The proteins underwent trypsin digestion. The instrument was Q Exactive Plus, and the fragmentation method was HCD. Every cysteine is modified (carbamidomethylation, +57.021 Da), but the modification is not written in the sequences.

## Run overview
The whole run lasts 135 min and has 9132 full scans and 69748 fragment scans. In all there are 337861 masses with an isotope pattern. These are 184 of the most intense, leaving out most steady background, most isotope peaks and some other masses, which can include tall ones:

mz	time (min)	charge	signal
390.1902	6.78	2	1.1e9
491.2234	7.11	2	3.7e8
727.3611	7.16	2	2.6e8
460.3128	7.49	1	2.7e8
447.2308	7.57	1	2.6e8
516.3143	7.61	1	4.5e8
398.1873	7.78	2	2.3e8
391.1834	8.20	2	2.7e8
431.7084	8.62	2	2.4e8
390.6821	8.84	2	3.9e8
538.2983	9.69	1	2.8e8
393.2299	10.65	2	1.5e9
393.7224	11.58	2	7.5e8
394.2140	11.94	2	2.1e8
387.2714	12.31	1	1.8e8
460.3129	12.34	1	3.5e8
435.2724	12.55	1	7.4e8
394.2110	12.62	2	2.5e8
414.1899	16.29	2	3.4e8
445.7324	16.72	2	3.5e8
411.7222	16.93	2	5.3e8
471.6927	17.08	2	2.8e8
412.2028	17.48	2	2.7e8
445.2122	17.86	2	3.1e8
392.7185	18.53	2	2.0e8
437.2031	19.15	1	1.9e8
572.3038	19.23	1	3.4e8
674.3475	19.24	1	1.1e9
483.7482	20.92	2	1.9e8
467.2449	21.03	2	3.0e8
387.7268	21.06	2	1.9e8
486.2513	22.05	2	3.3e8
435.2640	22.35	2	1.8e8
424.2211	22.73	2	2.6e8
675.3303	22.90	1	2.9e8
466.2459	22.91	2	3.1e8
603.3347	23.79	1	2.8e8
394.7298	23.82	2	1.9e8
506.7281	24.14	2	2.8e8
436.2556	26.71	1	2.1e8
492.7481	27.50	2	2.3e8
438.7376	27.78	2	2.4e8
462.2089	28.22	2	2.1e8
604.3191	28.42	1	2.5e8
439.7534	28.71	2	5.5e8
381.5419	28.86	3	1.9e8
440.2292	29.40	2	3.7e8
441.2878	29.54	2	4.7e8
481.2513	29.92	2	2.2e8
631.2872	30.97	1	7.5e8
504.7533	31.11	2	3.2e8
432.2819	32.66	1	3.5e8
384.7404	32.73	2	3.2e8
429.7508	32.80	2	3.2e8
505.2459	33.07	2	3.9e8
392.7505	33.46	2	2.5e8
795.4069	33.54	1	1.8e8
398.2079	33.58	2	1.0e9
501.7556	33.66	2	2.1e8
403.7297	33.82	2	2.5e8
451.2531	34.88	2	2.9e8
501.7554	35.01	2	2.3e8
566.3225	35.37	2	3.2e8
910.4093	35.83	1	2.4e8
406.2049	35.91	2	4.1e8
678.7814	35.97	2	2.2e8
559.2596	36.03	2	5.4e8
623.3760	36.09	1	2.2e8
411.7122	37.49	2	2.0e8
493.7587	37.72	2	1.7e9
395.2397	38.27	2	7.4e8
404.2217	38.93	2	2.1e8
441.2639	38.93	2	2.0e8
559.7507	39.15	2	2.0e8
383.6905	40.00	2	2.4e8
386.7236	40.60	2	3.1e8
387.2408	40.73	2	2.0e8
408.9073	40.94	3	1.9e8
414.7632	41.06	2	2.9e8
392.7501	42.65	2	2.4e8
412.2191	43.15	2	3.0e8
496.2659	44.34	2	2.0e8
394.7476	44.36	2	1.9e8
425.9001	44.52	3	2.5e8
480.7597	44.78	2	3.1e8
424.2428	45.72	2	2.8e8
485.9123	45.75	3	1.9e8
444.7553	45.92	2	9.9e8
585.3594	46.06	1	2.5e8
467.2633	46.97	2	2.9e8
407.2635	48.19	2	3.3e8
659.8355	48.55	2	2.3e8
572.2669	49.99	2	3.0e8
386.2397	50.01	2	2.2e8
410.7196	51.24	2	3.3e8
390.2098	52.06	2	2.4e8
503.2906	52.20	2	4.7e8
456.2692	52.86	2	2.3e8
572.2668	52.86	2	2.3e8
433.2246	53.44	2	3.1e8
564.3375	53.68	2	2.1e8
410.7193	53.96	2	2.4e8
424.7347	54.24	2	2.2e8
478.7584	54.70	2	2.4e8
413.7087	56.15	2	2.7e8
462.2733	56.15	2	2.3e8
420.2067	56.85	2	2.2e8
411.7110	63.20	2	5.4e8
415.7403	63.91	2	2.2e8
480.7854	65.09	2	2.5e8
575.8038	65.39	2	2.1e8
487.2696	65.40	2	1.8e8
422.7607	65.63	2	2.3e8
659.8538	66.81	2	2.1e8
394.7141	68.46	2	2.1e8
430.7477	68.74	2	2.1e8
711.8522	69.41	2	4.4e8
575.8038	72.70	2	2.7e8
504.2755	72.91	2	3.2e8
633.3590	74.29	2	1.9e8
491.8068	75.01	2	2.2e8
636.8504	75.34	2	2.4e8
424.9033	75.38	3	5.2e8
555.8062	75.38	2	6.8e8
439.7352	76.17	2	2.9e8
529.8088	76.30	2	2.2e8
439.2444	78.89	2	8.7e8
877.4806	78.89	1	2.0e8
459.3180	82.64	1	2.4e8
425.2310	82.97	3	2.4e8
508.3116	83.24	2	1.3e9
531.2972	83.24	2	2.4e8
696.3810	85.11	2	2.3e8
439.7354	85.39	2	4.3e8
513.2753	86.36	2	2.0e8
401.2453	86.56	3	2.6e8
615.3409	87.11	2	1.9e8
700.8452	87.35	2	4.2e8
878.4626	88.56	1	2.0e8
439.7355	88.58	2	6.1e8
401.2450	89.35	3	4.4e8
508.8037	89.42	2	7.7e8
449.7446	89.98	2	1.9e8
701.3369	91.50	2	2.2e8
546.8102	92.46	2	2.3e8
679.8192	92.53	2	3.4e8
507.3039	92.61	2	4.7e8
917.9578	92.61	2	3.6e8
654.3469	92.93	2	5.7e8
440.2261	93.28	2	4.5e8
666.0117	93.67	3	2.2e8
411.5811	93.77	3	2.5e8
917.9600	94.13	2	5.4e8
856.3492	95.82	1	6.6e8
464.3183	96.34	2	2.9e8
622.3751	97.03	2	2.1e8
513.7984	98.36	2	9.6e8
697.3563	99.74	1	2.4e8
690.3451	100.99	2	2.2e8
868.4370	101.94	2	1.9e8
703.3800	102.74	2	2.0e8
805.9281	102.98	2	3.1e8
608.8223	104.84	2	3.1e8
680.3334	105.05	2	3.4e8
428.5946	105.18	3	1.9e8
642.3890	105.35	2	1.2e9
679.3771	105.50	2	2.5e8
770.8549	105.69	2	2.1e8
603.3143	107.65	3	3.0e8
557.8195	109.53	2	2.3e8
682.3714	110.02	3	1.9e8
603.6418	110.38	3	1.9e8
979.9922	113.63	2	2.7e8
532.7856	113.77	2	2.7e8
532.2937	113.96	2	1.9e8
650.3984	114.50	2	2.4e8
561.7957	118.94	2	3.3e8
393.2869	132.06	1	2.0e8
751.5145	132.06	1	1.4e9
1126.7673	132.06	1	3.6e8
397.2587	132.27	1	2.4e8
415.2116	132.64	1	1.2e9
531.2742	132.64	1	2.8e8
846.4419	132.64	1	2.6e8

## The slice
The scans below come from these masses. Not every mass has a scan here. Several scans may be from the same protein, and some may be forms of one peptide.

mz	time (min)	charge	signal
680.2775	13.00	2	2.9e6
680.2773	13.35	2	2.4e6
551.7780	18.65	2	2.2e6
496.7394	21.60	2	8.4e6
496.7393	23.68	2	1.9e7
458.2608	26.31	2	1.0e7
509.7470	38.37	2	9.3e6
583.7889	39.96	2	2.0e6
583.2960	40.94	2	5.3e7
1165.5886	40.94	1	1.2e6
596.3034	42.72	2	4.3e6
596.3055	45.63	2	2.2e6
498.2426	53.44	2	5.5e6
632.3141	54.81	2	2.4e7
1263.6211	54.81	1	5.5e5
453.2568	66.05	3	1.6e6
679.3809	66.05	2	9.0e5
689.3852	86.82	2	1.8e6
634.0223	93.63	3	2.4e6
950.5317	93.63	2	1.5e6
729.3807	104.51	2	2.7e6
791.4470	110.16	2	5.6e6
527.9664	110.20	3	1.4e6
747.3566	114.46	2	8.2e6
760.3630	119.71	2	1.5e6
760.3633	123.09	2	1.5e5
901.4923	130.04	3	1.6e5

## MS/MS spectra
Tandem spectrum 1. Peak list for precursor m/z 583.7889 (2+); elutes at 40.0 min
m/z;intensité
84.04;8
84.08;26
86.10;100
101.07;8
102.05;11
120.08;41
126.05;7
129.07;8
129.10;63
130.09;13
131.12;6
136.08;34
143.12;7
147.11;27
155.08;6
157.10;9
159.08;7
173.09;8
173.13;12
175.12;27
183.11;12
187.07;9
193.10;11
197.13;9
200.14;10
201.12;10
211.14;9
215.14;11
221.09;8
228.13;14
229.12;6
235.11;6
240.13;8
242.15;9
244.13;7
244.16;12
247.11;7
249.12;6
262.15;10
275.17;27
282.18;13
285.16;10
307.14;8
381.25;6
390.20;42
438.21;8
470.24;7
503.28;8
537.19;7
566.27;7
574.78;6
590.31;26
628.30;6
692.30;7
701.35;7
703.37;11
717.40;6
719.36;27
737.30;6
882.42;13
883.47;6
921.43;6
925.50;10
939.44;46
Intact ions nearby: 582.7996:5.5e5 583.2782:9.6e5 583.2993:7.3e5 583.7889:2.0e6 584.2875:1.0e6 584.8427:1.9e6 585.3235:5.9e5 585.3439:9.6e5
Rank 1: AGVGYQ[Deamidated]SIDGAK (99%)
Annotated peaks: 86.10 (Imm-L/I); 129.10 (y1-H2O); 939.44 (y9); 390.20 (y4); 136.08 (Imm-Y); 147.11 (y1); 275.17 (y3); 719.36 (y7); 84.08 (Imm-K-NH3); 590.31 (y6); 228.13 (b3); 882.42 (y8); 130.09 (y1-NH3); 193.10 (int. GY-CO); 285.16 (b4); 201.12 (y2-NH3); 200.14 (a3); 157.10 (int. GV); 503.28 (y5); 129.07 (b2); 101.07 (a2); 221.09 (int. GY); 701.35 (y7-H2O); 574.78 (precursor-H2O^2+); 921.43 (y9-H2O); 229.12 (int. ID)

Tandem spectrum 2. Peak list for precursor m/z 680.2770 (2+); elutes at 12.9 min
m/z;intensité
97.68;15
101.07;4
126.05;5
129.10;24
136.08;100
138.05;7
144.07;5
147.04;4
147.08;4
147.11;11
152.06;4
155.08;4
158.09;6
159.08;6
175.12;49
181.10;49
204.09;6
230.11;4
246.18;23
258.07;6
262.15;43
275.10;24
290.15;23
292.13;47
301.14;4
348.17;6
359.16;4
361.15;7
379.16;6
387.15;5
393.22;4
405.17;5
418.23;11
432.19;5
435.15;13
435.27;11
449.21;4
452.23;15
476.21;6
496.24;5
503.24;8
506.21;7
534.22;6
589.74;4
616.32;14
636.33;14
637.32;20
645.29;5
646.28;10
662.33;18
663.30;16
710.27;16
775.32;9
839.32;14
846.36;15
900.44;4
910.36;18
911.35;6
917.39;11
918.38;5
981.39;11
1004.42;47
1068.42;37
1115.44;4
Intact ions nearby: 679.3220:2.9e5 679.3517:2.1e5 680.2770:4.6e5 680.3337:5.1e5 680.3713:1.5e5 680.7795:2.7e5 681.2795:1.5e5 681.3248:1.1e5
Rank 1: YQSAAESM[Oxidation]ADDR (99%)
Annotated peaks: 136.08 (Imm-Y); 175.12 (y1); 292.13 (b2); 1004.42 (y10-CH4SO); 1068.42 (y10); 275.10 (b2-NH3); 290.15 (y2); 910.36 (y8); 710.27 (y6); 846.36 (y8-CH4SO); 839.32 (y7); 981.39 (y9); 917.39 (y9-CH4SO); 646.28 (y6-CH4SO); 775.32 (y7-CH4SO); 361.15 (b3-H2O); 159.08 (int. SA); 476.21 (y4); 158.09 (y1-NH3); 379.16 (b3); 432.19 (b4-H2O); 405.17 (y3); 101.07 (Imm-Q); 230.11 (int. SAA); 589.74 (y11-H2O^2+)

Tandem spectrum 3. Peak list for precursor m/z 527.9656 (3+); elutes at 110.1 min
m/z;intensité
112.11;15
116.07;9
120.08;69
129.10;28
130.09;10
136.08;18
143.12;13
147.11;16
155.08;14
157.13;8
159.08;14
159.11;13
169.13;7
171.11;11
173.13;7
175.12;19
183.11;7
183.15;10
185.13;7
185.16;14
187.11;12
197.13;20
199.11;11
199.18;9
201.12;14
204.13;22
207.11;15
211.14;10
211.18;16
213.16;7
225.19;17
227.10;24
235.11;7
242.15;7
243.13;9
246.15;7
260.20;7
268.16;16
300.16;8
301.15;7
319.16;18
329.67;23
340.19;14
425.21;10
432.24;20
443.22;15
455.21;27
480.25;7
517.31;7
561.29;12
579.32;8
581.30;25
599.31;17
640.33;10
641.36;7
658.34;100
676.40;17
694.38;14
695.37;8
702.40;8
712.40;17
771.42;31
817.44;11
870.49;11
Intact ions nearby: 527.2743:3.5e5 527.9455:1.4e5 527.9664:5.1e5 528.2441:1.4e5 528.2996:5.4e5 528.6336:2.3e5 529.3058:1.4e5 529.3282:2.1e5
Rank 1: TGAAAAVGLVLPELN[Deamidated]GK (99%)
Annotated peaks: 658.34 (y6); 771.42 (y7); 129.10 (y1-H2O); 455.21 (int. PELN[Deamidated]); 581.30 (b8-H2O); 227.10 (int. PE); 329.67 (y6^2+); 204.13 (y2); 432.24 (y4); 319.16 (y3); 599.31 (b8); 712.40 (b9); 147.11 (y1); 443.22 (b6); 694.38 (b9-H2O); 185.16 (int. LV-CO); 340.19 (int. LPE); 159.08 (b2); 143.12 (int. AV-CO); 187.11 (y2-NH3); 561.29 (y5); 199.11 (int. PE-CO); 870.49 (y8); 171.11 (int. AV); 425.21 (b6-H2O); 640.33 (y6-H2O); 211.14 (int. LP); 183.15 (int. LP-CO); 130.09 (y1-NH3); 243.13 (int. EL); 301.15 (b4); 242.15 (int. AAV); 213.16 (int. LV)

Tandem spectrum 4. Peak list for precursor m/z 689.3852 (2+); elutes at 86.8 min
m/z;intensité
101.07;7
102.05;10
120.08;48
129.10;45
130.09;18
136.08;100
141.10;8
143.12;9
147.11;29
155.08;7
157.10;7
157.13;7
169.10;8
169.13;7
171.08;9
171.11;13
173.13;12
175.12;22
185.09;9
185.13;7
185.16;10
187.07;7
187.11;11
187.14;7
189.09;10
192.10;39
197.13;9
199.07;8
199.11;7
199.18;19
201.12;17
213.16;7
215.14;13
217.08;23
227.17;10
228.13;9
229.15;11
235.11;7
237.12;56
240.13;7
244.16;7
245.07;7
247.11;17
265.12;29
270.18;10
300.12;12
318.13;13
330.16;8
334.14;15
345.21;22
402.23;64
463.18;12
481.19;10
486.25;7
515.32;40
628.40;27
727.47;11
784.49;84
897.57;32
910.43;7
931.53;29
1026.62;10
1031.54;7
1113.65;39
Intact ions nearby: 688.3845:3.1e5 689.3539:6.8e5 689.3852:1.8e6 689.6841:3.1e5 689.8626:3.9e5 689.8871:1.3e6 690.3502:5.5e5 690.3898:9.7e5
Rank 1: YTSEIGVIIGPTK (99%)
Annotated peaks: 136.08 (Imm-Y); 784.49 (y8); 402.23 (y4); 237.12 (a2); 129.10 (y1-H2O); 515.32 (y5); 1113.65 (y11); 897.57 (y9); 265.12 (b2); 147.11 (y1); 628.40 (y6); 217.08 (int. SE); 345.21 (y3); 199.18 (int. II-CO); 130.09 (y1-NH3); 247.11 (b2-H2O); 334.14 (b3-H2O); 318.13 (int. TSE); 171.11 (int. IG); 463.18 (b4-H2O); 300.12 (int. TSE-H2O); 727.47 (y7); 102.05 (Imm-E); 270.18 (int. IGV); 227.17 (int. II); 185.16 (int. VI-CO); 1026.62 (y10); 189.09 (int. TS); 481.19 (b4); 171.08 (int. TS-H2O); 143.12 (int. IG-CO); 330.16 (int. SEI); 199.07 (int. SE-H2O); 213.16 (int. VI); 155.08 (int. GP); 199.11 (int. PT); 157.10 (int. GV)

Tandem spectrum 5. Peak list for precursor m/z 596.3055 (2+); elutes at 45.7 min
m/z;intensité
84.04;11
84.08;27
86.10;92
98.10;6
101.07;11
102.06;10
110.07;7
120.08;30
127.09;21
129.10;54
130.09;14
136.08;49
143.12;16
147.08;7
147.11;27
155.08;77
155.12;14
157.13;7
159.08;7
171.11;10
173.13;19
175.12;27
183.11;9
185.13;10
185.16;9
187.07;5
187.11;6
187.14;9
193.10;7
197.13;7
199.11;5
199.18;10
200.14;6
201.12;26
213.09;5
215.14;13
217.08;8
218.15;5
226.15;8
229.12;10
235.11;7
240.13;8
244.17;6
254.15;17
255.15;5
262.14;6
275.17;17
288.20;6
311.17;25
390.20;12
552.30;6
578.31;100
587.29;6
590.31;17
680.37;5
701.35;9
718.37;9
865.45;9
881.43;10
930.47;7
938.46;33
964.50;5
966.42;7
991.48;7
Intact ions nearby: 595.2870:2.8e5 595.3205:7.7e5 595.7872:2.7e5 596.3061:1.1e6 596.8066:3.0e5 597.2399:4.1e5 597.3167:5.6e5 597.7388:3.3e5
Against scan 1, this peptide measures about 25.03 Da heavier. Recurring here: that scan's y1, y3, y4 and y6.
Rank 1: [Delta:H(2)C(2)]-AGVGYQSIDGAK (90%)
Annotated peaks: 86.10 (Imm-L/I); 155.08 (b2); 129.10 (y1-H2O); 136.08 (Imm-Y); 938.46 (y9); 84.08 (Imm-K-NH3); 147.11 (y1); 201.12 (y2-NH3); 311.17 (b4); 127.09 (a2); 254.15 (b3); 275.17 (y3); 590.31 (y6); 130.09 (y1-NH3); 390.20 (y4); 101.07 (Imm-Q); 84.04 (Imm-Q-NH3); 229.12 (int. ID); 881.43 (y8); 718.37 (y7); 701.35 (y7-NH3); 226.15 (a3); 200.14 (y2-H2O); 587.29 (precursor-H2O^2+); 218.15 (y2)

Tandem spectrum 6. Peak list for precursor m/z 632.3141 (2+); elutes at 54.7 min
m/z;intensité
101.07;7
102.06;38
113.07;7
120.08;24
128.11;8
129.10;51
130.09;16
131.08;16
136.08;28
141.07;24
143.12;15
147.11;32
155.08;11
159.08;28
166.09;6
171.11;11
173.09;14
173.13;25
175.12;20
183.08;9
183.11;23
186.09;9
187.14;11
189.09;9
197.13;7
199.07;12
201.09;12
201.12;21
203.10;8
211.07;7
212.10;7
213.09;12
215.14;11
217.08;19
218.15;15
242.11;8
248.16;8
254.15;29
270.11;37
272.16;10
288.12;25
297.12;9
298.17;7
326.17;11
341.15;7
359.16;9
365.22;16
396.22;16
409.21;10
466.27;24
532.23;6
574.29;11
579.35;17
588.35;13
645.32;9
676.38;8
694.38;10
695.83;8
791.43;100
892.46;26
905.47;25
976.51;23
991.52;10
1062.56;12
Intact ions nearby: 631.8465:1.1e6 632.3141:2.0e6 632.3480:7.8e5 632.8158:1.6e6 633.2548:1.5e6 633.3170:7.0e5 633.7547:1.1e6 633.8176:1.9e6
Rank 1: ASEANPDITFAK (99%)
Annotated peaks: 791.43 (y7); 129.10 (y1-H2O); 102.06 (Imm-E); 270.11 (b3-H2O); 147.11 (y1); 159.08 (b2); 905.47 (y8); 288.12 (b3); 120.08 (Imm-F); 466.27 (y4); 141.07 (b2-H2O); 976.51 (y9); 201.12 (y2-NH3); 217.08 (int. SE); 579.35 (y5); 130.09 (y1-NH3); 396.22 (y7^2+); 131.08 (a2); 365.22 (y3); 218.15 (y2); 173.09 (int. EA-CO); 199.07 (int. SE-H2O); 201.09 (int. EA); 213.09 (int. PD); 187.14 (int. IT-CO); 574.29 (int. PDITF); 326.17 (int. PDI); 215.14 (int. IT); 694.38 (y6); 183.08 (int. EA-H2O); 186.09 (int. AN); 189.09 (int. SE-CO); 359.16 (b4); 197.13 (int. IT-H2O); 212.10 (int. NP); 341.15 (b4-H2O)

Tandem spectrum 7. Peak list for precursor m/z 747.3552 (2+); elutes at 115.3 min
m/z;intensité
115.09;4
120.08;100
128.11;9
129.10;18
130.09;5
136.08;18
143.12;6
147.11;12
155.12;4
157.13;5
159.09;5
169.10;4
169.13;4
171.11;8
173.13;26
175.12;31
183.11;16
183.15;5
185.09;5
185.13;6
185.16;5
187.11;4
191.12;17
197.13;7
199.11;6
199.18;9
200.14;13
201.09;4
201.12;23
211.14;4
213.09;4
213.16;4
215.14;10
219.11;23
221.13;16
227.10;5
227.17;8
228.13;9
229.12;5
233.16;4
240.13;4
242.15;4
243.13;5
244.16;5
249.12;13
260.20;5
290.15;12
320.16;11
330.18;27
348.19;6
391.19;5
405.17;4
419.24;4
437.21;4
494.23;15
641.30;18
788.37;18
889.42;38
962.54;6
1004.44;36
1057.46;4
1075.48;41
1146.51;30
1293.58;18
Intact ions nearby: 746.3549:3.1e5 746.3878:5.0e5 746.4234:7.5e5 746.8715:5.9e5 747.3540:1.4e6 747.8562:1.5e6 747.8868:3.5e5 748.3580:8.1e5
Rank 1: VTFAADTFFGFDR (99%)
Annotated peaks: 120.08 (Imm-F); 1075.48 (y9); 889.42 (y7); 1004.44 (y8); 175.12 (y1); 1146.51 (y10); 330.18 (b3-H2O); 173.13 (a2); 201.12 (b2); 219.11 (int. FA); 788.37 (y6); 641.30 (y5); 1293.58 (y11); 191.12 (int. FA-CO); 183.11 (b2-H2O); 221.13 (int. TF-CO); 494.23 (y4); 249.12 (int. TF); 290.15 (y2); 320.16 (int. TFA); 348.19 (b3); 1057.46 (y9-H2O); 437.21 (y3)

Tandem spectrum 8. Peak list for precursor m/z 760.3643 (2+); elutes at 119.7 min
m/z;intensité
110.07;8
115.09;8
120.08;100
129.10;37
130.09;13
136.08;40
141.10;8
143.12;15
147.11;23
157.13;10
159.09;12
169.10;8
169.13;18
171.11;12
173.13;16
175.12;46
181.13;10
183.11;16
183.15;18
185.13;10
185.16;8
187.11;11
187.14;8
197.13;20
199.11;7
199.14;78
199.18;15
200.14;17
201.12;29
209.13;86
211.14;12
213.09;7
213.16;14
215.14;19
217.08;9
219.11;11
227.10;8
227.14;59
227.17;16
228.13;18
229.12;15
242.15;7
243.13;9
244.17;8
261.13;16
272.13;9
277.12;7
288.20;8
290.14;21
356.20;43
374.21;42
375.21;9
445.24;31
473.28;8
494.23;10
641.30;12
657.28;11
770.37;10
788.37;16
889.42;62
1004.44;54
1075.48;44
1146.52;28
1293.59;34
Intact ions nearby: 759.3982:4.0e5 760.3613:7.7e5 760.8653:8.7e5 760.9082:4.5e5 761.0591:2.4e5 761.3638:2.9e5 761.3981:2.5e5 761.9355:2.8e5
Compared with scan 7, the neutral mass is about 26.02 Da heavier. Recurring here: scan 7's y4, y5, y6, y7, y8, y9, y10 and y11. Shifted by that mass: scan 7's b2 to 227.14, b3 to 374.21.
Rank 1: [Delta:H(2)C(2)]-VTFAADTFFGFDR (85%)
Annotated peaks: 120.08 (Imm-F); 209.13 (b2-H2O); 199.14 (a2); 889.42 (y7); 227.14 (b2); 1004.44 (y8); 175.12 (y1); 1075.48 (y9); 356.20 (b3-H2O); 374.21 (b3); 1293.59 (y11); 445.24 (b4); 1146.52 (y10); 290.14 (y2); 788.37 (y6); 641.30 (y5); 219.11 (int. FA); 494.23 (y4); 770.37 (y6-H2O); 272.13 (y2-H2O); 217.08 (int. DT)

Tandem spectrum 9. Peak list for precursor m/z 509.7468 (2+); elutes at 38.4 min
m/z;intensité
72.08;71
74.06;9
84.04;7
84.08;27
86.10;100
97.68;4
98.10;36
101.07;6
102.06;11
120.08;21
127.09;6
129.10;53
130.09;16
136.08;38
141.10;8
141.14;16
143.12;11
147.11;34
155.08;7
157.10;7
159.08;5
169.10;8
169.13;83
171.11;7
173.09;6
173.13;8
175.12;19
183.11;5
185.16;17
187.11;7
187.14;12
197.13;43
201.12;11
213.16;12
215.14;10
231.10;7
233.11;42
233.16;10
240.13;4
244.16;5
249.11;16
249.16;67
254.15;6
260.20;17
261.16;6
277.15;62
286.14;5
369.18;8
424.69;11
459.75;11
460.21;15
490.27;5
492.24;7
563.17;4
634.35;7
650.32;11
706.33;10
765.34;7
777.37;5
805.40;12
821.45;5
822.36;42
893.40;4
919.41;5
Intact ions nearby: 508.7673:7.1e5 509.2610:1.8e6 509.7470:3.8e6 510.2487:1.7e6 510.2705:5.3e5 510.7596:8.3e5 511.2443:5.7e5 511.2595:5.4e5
Rank 1: [Delta:H(2)C(2)]-VAGDCTELK (80%)
Annotated peaks: 86.10 (Imm-L/I); 169.13 (a2); 72.08 (Imm-V); 129.10 (y1-H2O); 197.13 (b2); 822.36 (y7); 98.10 (a1); 147.11 (y1); 84.08 (Imm-K-NH3); 260.20 (y2); 130.09 (y1-NH3); 650.32 (y5); 102.06 (Imm-E); 74.06 (Imm-T); 369.18 (b4); 84.04 (Imm-E-H2O); 231.10 (int. TE); 765.34 (y6); 254.15 (b3); 893.40 (y8)

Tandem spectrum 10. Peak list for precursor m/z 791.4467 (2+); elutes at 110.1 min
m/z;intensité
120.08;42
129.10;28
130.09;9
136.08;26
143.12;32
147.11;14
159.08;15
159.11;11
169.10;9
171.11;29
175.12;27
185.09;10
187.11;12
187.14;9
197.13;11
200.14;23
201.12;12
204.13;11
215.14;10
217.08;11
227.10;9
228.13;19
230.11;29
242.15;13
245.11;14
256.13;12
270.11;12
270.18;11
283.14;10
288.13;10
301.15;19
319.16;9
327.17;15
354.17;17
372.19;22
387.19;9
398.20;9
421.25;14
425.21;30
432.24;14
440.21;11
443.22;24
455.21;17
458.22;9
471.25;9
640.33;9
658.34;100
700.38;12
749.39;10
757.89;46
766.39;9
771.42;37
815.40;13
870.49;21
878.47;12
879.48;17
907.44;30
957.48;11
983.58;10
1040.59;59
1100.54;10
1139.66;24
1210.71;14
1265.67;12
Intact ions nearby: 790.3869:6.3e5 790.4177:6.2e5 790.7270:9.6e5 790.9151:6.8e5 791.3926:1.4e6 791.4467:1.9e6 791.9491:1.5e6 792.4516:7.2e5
Same neutral mass as scan 3, at another charge and at about the same time. The peaks in common include that scan's b6, y1, y2, y3, y4, y6, y7 and y8.
Rank 1: TGAAAAVGLVLPELN[Deamidated]GK (99%)
Annotated peaks: 658.34 (y6); 1040.59 (y10); 771.42 (y7); 143.12 (int. AV-CO); 425.21 (b6-H2O); 171.11 (int. AV); 230.11 (b3); 129.10 (y1-H2O); 1139.66 (y11); 443.22 (b6); 372.19 (b5); 870.49 (y8); 301.15 (b4); 228.13 (int. AVG); 354.17 (b5-H2O); 455.21 (int. PELN[Deamidated]); 159.08 (b2); 147.11 (y1); 432.24 (y4); 1210.71 (y12); 242.15 (int. AAV); 187.11 (y2-NH3); 270.18 (int. VGL); 204.13 (y2); 283.14 (b4-H2O); 983.58 (y9); 319.16 (y3); 640.33 (y6-H2O); 130.09 (y1-NH3); 227.10 (int. PE)

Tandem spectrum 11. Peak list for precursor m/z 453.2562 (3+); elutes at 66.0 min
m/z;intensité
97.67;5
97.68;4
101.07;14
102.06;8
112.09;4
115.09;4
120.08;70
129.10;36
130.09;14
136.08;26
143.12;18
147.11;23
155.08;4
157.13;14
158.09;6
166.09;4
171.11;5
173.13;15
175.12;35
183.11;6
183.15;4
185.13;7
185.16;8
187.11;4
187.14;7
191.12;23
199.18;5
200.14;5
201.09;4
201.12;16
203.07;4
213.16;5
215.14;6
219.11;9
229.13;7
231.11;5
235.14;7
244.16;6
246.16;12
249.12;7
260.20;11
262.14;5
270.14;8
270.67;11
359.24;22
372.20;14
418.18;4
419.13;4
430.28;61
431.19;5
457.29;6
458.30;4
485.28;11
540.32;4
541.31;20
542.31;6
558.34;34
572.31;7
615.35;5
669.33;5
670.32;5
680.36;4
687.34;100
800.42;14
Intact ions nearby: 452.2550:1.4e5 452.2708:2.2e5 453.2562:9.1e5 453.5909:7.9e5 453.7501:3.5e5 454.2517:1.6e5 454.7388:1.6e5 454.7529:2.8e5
Rank 1: RQSLSDLQALAR (99%)
Annotated peaks: 687.34 (b6); 430.28 (y4); 175.12 (y1); 558.34 (y5); 359.24 (y3); 541.31 (y5-NH3); 201.12 (int. SL); 173.13 (int. SL-CO); 800.42 (b7); 372.20 (b3); 157.13 (int. AL-CO); 101.07 (Imm-Q); 246.16 (y2); 485.28 (b4); 185.13 (int. AL); 572.31 (b5); 158.09 (y1-NH3); 183.11 (int. SL-H2O); 457.29 (a4); 670.32 (b6-NH3); 669.33 (b6-H2O); 203.07 (int. SD); 112.09 (Imm-R-NH3)

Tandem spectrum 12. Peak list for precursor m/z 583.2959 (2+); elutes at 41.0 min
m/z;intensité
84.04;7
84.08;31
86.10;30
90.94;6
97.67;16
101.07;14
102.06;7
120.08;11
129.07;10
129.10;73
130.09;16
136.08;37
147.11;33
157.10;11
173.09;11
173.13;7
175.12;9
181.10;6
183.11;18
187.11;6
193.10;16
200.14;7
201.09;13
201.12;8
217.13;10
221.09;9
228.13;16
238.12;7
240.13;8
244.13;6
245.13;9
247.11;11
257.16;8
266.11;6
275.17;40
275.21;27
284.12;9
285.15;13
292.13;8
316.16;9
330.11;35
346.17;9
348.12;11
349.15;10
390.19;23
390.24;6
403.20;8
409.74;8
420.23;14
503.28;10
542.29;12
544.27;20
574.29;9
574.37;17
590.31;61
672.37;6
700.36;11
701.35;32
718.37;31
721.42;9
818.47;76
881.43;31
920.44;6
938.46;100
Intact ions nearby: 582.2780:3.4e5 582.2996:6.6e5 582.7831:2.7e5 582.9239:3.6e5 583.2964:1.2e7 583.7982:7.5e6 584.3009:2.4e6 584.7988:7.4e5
Against scan 1, this peptide measures about 0.99 Da lighter. Recurring here: scan 1's b2, b3, b4, y1, y3, y4, y5 and y6. Moved by the same mass: scan 1's y7 to 718.37, y8 to 881.43, y9 to 938.46.
Rank 1: AGVGYQSIDGAK (99%)
Annotated peaks: 938.46 (y9); 129.10 (y1-H2O); 590.31 (y6); 275.17 (y3); 136.08 (Imm-Y); 147.11 (y1); 701.35 (y7-NH3); 718.37 (y7); 881.43 (y8); 84.08 (Imm-K-NH3); 86.10 (Imm-L/I); 390.19 (y4); 193.10 (int. GY-CO); 228.13 (b3); 130.09 (y1-NH3); 101.07 (a2); 285.15 (b4); 157.10 (int. GV); 700.36 (y7-H2O); 129.07 (b2); 349.15 (int. GYQ); 503.28 (y5); 574.29 (precursor-H2O^2+); 221.09 (int. GY); 257.16 (y3-H2O); 292.13 (int. YQ); 201.12 (y2-NH3); 200.14 (a3); 84.04 (Imm-Q-NH3); 920.44 (y9-H2O)

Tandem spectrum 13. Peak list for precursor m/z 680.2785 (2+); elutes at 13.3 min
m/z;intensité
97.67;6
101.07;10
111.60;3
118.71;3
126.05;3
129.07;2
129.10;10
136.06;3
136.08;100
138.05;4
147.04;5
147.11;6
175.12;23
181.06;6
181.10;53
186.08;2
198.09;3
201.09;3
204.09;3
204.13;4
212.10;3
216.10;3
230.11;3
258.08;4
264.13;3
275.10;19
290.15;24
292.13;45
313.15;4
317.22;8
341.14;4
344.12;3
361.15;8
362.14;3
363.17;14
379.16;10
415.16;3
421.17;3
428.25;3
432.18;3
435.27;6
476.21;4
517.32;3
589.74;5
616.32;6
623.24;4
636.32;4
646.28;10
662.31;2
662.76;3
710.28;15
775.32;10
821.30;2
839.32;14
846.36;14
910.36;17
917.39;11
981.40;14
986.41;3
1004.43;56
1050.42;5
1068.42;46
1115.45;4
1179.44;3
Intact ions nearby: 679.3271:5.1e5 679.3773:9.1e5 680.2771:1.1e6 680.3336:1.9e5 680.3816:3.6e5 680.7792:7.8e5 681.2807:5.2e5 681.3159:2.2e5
Same precursor as scan 2 and at about the same time. The peaks in common include that scan's y1, y2, y4, y6, y7, y8, y9 and y10.
Rank 1: YQSAAESM[Oxidation]ADDR (99%)
Annotated peaks: 136.08 (Imm-Y); 1004.43 (y10-CH4SO); 1068.42 (y10); 292.13 (b2); 290.15 (y2); 175.12 (y1); 275.10 (b2-NH3); 910.36 (y8); 710.28 (y6); 846.36 (y8-CH4SO); 981.40 (y9); 839.32 (y7); 917.39 (y9-CH4SO); 646.28 (y6-CH4SO); 101.07 (Imm-Q); 379.16 (b3); 775.32 (y7-CH4SO); 361.15 (b3-H2O); 589.74 (y11-H2O^2+); 1050.42 (y10-H2O); 623.24 (y5); 476.21 (y4); 230.11 (int. SAA); 362.14 (b3-NH3); 212.10 (int. SAA-H2O); 264.13 (a2); 201.09 (int. AE); 198.09 (int. QS-H2O); 432.18 (b4-H2O); 216.10 (int. QS); 821.30 (y7-H2O)

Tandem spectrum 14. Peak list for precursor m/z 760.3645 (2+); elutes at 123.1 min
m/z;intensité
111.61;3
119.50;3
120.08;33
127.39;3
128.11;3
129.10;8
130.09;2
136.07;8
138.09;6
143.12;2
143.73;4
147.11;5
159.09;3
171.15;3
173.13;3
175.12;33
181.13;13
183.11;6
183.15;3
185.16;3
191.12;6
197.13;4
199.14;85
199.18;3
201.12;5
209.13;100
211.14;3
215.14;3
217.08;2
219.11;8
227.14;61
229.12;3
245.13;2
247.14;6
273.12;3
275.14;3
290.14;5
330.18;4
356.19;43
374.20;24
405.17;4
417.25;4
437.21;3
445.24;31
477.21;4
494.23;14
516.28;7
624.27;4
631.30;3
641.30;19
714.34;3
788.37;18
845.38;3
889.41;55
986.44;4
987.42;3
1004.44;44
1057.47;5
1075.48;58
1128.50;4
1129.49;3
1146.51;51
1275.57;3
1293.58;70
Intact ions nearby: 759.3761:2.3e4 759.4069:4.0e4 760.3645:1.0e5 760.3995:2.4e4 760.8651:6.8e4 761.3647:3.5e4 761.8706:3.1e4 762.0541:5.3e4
The same precursor as scan 8, but 3 min later. The peaks in common include scan 8's y4, y5, y6, y7, y8, y9, y10 and y11.
Rank 1: [Delta:H(2)C(2)]-VTFAADTFFGFDR (85%)
Annotated peaks: 209.13 (b2-H2O); 199.14 (a2); 1293.58 (y11); 227.14 (b2); 1075.48 (y9); 889.41 (y7); 1146.51 (y10); 1004.44 (y8); 356.19 (b3-H2O); 175.12 (y1); 120.08 (Imm-F); 445.24 (b4); 374.20 (b3); 641.30 (y5); 788.37 (y6); 494.23 (y4); 219.11 (int. FA); 516.28 (b5); 191.12 (int. FA-CO); 290.14 (y2); 1057.47 (y9-H2O); 405.17 (int. FAAD); 1128.50 (y10-H2O); 624.27 (y5-NH3); 417.25 (a4); 986.44 (y8-H2O); 477.21 (y4-NH3); 631.30 (b6); 987.42 (y8-NH3); 1275.57 (y11-H2O); 437.21 (y3); 714.34 (b7-H2O); 273.12 (y2-NH3); 1129.49 (y10-NH3); 217.08 (int. DT)

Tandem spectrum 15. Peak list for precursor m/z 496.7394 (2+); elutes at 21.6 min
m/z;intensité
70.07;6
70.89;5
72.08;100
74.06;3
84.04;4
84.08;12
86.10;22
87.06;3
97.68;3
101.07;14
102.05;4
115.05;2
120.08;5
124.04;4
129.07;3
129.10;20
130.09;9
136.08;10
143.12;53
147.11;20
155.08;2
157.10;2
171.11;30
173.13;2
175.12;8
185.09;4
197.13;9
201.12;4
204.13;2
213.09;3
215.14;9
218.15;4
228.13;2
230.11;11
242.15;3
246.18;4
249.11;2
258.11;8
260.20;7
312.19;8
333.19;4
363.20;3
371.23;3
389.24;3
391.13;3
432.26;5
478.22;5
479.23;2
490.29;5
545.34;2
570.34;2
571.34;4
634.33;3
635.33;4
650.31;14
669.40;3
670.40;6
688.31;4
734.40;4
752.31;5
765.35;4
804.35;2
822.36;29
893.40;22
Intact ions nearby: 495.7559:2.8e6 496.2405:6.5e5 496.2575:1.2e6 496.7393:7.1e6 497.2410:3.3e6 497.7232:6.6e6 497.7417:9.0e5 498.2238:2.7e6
Rank 1: VAGDCTELK (99%)
Annotated peaks: 72.08 (Imm-V); 143.12 (a2); 171.11 (b2); 822.36 (y7); 86.10 (Imm-L/I); 893.40 (y8); 147.11 (y1); 129.10 (y1-H2O); 101.07 (int. AG-CO); 650.31 (y5); 84.08 (Imm-K-NH3); 130.09 (y1-NH3); 260.20 (y2); 490.29 (y4); 102.05 (Imm-E); 765.35 (y6); 84.04 (Imm-E-H2O); 129.07 (int. AG); 391.13 (int. CTE); 371.23 (y3-H2O); 389.24 (y3); 74.06 (Imm-T); 804.35 (y7-H2O); 228.13 (b3)

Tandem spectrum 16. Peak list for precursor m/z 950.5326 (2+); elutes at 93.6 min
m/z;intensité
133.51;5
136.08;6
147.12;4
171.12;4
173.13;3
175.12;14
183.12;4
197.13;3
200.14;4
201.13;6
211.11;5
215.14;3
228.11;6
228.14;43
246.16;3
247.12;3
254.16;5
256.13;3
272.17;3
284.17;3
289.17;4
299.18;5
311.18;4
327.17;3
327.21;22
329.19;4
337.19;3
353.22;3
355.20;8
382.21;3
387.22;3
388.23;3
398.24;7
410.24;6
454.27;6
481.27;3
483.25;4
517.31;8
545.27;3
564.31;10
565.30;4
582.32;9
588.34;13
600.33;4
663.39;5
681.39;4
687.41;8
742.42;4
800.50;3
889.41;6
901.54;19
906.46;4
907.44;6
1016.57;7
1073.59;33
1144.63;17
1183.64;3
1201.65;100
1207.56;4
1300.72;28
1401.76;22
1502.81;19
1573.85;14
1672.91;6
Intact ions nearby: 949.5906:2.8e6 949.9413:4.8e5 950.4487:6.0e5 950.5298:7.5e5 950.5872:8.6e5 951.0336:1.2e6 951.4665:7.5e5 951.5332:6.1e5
Rank 1: VQVATTVGAGDTLVAGTIAR (99%)
Annotated peaks: 1201.65 (y13); 1073.59 (y11); 1300.72 (y14); 1401.76 (y15); 901.54 (y9); 1502.81 (y16); 1144.63 (y12); 1573.85 (y17); 588.34 (y6); 582.32 (b6-H2O); 517.31 (y5); 687.41 (y7); 1016.57 (y10); 398.24 (b4); 1672.91 (y18); 681.39 (b7-H2O); 600.33 (b6); 1183.64 (y13-H2O); 481.27 (b5-H2O)

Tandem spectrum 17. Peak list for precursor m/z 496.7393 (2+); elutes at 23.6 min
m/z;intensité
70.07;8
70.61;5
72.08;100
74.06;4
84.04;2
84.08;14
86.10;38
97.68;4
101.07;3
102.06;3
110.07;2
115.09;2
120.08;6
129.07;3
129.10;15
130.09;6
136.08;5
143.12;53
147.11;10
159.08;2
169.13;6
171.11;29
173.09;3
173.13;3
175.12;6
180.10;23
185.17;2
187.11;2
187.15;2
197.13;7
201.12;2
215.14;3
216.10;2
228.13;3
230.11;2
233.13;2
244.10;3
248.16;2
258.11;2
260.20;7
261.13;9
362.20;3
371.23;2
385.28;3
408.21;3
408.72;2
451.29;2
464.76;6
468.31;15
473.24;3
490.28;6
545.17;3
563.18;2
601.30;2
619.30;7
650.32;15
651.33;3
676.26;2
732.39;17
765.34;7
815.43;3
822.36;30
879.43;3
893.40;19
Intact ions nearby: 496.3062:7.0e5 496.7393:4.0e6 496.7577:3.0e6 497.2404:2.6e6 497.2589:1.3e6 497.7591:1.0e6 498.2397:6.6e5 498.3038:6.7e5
The same precursor as scan 15, but 2 min later. The peaks in common include scan 15's b3, y1, y2, y4, y5, y6, y7 and y8.
Rank 1: VAGDCTELK (99%)
Annotated peaks: 72.08 (Imm-V); 143.12 (a2); 86.10 (Imm-L/I); 822.36 (y7); 171.11 (b2); 893.40 (y8); 129.10 (y1-H2O); 650.32 (y5); 84.08 (Imm-K-NH3); 147.11 (y1); 765.34 (y6); 260.20 (y2); 490.28 (y4); 130.09 (y1-NH3); 74.06 (Imm-T); 228.13 (b3); 101.07 (int. AG-CO); 102.06 (Imm-E); 129.07 (int. AG); 84.04 (Imm-E-H2O)

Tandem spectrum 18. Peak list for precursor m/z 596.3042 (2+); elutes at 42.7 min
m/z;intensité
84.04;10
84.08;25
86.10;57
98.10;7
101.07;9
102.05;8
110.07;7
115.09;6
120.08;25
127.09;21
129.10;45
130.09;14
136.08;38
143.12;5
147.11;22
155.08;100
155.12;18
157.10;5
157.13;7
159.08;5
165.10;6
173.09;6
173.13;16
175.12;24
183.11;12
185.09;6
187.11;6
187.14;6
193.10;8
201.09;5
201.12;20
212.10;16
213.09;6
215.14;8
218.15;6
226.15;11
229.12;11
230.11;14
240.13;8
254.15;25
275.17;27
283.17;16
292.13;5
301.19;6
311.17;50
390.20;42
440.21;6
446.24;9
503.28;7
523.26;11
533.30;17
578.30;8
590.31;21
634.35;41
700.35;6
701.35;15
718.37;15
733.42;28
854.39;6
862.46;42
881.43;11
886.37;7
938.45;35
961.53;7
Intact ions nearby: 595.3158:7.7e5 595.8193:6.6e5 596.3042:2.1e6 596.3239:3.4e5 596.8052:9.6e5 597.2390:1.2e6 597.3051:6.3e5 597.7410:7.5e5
Same precursor as scan 5, but 3 min earlier. The peaks in common include scan 5's y1, y2, y3, y4, y6, y7, y8 and y9.
Rank 1: [Delta:H(2)C(2)]-AGVGYQSIDGAK (90%)
Annotated peaks: 155.08 (b2); 86.10 (Imm-L/I); 311.17 (b4); 129.10 (y1-H2O); 390.20 (y4); 136.08 (Imm-Y); 938.45 (y9); 275.17 (y3); 254.15 (b3); 84.08 (Imm-K-NH3); 147.11 (y1); 127.09 (a2); 590.31 (y6); 201.12 (y2-NH3); 283.17 (a4); 718.37 (y7); 701.35 (y7-NH3); 130.09 (y1-NH3); 229.12 (int. ID); 881.43 (y8); 226.15 (a3); 84.04 (Imm-Q-NH3); 101.07 (Imm-Q); 503.28 (y5); 700.35 (y7-H2O); 218.15 (y2); 157.10 (int. GV); 292.13 (int. YQ)

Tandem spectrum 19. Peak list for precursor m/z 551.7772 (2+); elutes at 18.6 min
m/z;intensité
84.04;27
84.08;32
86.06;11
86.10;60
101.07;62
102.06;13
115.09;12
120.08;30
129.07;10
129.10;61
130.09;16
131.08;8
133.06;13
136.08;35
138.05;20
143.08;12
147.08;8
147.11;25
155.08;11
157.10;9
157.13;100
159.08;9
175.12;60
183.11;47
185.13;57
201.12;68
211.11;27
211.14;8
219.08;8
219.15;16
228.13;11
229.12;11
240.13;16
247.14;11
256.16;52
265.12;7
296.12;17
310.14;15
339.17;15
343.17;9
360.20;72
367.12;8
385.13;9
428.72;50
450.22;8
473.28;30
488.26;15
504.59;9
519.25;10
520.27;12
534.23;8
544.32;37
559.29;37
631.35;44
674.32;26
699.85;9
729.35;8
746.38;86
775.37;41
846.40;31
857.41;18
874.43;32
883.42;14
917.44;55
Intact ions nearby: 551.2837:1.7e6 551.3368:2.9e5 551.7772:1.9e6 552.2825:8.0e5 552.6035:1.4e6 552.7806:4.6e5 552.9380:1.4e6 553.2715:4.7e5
Rank 1: EVQN[Deamidated]SALGQR (99%)
Annotated peaks: 746.38 (y7); 360.20 (y3); 201.12 (a2); 101.07 (Imm-Q); 175.12 (y1); 86.10 (Imm-L/I); 428.72 (y8-H2O^2+); 631.35 (y6); 544.32 (y5); 874.43 (y8); 473.28 (y4); 84.04 (Imm-E-H2O); 211.11 (b2-H2O); 857.41 (y8-NH3); 339.17 (b3-H2O); 102.06 (a1); 229.12 (b2); 343.17 (y3-NH3); 729.35 (y7-NH3)

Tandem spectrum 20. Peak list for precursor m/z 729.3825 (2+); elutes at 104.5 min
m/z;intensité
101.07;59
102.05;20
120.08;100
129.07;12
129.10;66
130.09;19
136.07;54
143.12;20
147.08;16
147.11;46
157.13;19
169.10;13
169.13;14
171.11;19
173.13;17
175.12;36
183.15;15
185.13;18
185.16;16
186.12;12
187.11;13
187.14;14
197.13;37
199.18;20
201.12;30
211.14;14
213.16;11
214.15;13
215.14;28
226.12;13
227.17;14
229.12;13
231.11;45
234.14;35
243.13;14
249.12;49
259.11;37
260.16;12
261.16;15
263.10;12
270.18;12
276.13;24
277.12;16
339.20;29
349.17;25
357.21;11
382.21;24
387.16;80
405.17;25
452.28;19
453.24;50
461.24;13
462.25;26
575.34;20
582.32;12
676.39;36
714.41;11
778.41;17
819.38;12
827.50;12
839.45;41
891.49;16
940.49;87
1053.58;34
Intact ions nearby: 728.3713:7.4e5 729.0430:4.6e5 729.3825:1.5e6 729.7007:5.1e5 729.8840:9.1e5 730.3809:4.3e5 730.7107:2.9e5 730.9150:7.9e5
Rank 1: EFQITYTLLDSK (99%)
Annotated peaks: 120.08 (Imm-F); 940.49 (y8); 387.16 (b3-H2O); 129.10 (y1-H2O); 101.07 (Imm-Q); 136.07 (Imm-Y); 249.12 (a2); 147.11 (y1); 839.45 (y7); 259.11 (b2-H2O); 197.13 (int. IT-H2O); 676.39 (y6); 234.14 (y2); 1053.58 (y9); 201.12 (int. LD-CO); 215.14 (int. IT); 462.25 (y4); 349.17 (y3); 405.17 (b3); 276.13 (int. FQ); 102.05 (a1); 575.34 (y5); 199.18 (int. LL-CO); 130.09 (y1-NH3); 277.12 (b2); 187.14 (int. IT-CO); 227.17 (int. LL); 229.12 (int. LD); 582.32 (y10-H2O^2+)

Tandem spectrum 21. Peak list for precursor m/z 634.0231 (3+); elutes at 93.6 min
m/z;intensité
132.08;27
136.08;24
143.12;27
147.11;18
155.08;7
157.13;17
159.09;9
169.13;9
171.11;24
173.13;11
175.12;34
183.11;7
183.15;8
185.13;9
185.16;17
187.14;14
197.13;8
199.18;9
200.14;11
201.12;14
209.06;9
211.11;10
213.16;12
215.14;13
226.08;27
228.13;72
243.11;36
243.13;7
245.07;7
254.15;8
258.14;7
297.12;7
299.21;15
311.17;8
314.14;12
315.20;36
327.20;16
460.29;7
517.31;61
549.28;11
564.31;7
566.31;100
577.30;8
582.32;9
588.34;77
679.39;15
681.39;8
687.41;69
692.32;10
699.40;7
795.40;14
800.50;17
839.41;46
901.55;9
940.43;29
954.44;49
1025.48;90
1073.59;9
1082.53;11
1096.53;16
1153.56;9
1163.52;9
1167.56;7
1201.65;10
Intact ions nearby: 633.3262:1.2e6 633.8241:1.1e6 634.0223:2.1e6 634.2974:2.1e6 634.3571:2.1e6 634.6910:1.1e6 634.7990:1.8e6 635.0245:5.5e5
Same neutral mass as scan 16, at another charge and at about the same time. Recurring here: that scan's y5, y6, y7, y9, y11 and y13.
Rank 1: VQVATTVGAGDTLVAGTIAR (99%)
Annotated peaks: 588.34 (y6); 228.13 (b2); 687.41 (y7); 517.31 (y5); 175.12 (y1); 800.50 (y8); 327.20 (b3); 299.21 (a3); 200.14 (a2); 211.11 (b2-NH3); 1201.65 (y13); 582.32 (b6-H2O); 901.55 (y9); 1073.59 (y11); 681.39 (b7-H2O); 460.29 (y4); 699.40 (b7); 258.14 (int. TVG)

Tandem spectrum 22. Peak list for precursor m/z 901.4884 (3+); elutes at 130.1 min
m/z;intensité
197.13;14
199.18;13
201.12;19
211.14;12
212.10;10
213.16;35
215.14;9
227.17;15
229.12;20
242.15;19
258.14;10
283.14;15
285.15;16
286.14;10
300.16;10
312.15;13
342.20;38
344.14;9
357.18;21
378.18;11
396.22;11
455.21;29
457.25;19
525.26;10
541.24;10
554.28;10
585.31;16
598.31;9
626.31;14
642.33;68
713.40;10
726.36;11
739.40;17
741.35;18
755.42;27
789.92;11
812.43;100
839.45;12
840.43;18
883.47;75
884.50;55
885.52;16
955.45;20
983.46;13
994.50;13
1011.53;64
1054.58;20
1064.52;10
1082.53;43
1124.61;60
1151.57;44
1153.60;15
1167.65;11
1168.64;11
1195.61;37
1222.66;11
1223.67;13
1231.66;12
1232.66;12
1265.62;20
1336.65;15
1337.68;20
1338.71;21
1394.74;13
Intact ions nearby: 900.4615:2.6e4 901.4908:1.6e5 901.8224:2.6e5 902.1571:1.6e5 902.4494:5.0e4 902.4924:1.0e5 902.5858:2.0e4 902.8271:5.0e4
Rank 1: LVEVAPN[Deamidated]AIFVLVANPVDVVTYCAK (50%); else LVEVAPNAIFVLVANPVDVVTYCAK via the M+1 peak (40%)
Annotated peaks for the first candidate: 1151.57 (y10); 342.20 (b3); 213.16 (b2); 955.45 (y8); 1265.62 (y11); 201.12 (y2-NH3); 741.35 (y6); 840.43 (y7); 1336.65 (y12); 378.18 (y3); 541.24 (y4)

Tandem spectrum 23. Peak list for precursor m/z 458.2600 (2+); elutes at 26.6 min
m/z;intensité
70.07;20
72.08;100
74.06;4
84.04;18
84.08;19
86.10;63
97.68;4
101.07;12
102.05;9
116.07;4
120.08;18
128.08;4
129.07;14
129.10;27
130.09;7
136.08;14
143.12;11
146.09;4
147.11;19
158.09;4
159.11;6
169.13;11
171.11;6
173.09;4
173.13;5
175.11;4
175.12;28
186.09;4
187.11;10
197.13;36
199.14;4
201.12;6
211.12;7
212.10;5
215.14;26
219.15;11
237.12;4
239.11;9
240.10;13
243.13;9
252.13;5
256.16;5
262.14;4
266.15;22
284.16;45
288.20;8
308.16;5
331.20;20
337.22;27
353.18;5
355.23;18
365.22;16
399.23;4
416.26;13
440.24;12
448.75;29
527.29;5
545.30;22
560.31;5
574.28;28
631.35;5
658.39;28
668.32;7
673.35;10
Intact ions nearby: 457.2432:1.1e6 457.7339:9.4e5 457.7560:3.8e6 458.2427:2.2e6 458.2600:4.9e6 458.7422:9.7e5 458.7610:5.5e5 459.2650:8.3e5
Rank 1: QQLEQIR via the M+1 peak (99%)
Annotated peaks: 86.10 (Imm-L/I); 448.75 (precursor-H2O^2+); 658.39 (y5); 175.12 (y1); 545.30 (y4); 84.04 (Imm-E-H2O); 240.10 (b2-NH3); 416.26 (y3); 101.07 (a1); 102.05 (Imm-E); 239.11 (b2-H2O); 288.20 (y2); 527.29 (y4-H2O); 353.18 (b3-NH3); 158.09 (y1-NH3); 399.23 (y3-NH3)

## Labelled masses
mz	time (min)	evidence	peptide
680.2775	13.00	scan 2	YQSAAESM[Oxidation]ADDR
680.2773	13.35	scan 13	YQSAAESM[Oxidation]ADDR
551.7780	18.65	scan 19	EVQN[Deamidated]SALGQR
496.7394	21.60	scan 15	VAGDCTELK
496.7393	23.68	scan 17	VAGDCTELK
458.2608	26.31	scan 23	QQLEQIR via the M+1 peak
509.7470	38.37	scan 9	[Delta:H(2)C(2)]-VAGDCTELK (uncertain)
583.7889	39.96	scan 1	AGVGYQ[Deamidated]SIDGAK
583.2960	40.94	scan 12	AGVGYQSIDGAK
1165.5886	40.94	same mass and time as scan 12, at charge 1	AGVGYQSIDGAK
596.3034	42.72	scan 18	[Delta:H(2)C(2)]-AGVGYQSIDGAK
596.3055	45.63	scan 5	[Delta:H(2)C(2)]-AGVGYQSIDGAK
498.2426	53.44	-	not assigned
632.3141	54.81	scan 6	ASEANPDITFAK
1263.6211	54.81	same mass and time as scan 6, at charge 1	ASEANPDITFAK
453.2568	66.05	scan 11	RQSLSDLQALAR
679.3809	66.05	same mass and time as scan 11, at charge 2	RQSLSDLQALAR
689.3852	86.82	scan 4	YTSEIGVIIGPTK
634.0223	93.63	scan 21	VQVATTVGAGDTLVAGTIAR
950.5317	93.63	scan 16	VQVATTVGAGDTLVAGTIAR
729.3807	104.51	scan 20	EFQITYTLLDSK
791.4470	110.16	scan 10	TGAAAAVGLVLPELN[Deamidated]GK
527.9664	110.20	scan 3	TGAAAAVGLVLPELN[Deamidated]GK
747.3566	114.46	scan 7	VTFAADTFFGFDR
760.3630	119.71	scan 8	[Delta:H(2)C(2)]-VTFAADTFFGFDR
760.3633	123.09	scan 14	[Delta:H(2)C(2)]-VTFAADTFFGFDR
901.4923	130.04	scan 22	LVEVAPN[Deamidated]AIFVLVANPVDVVTYCAK (uncertain)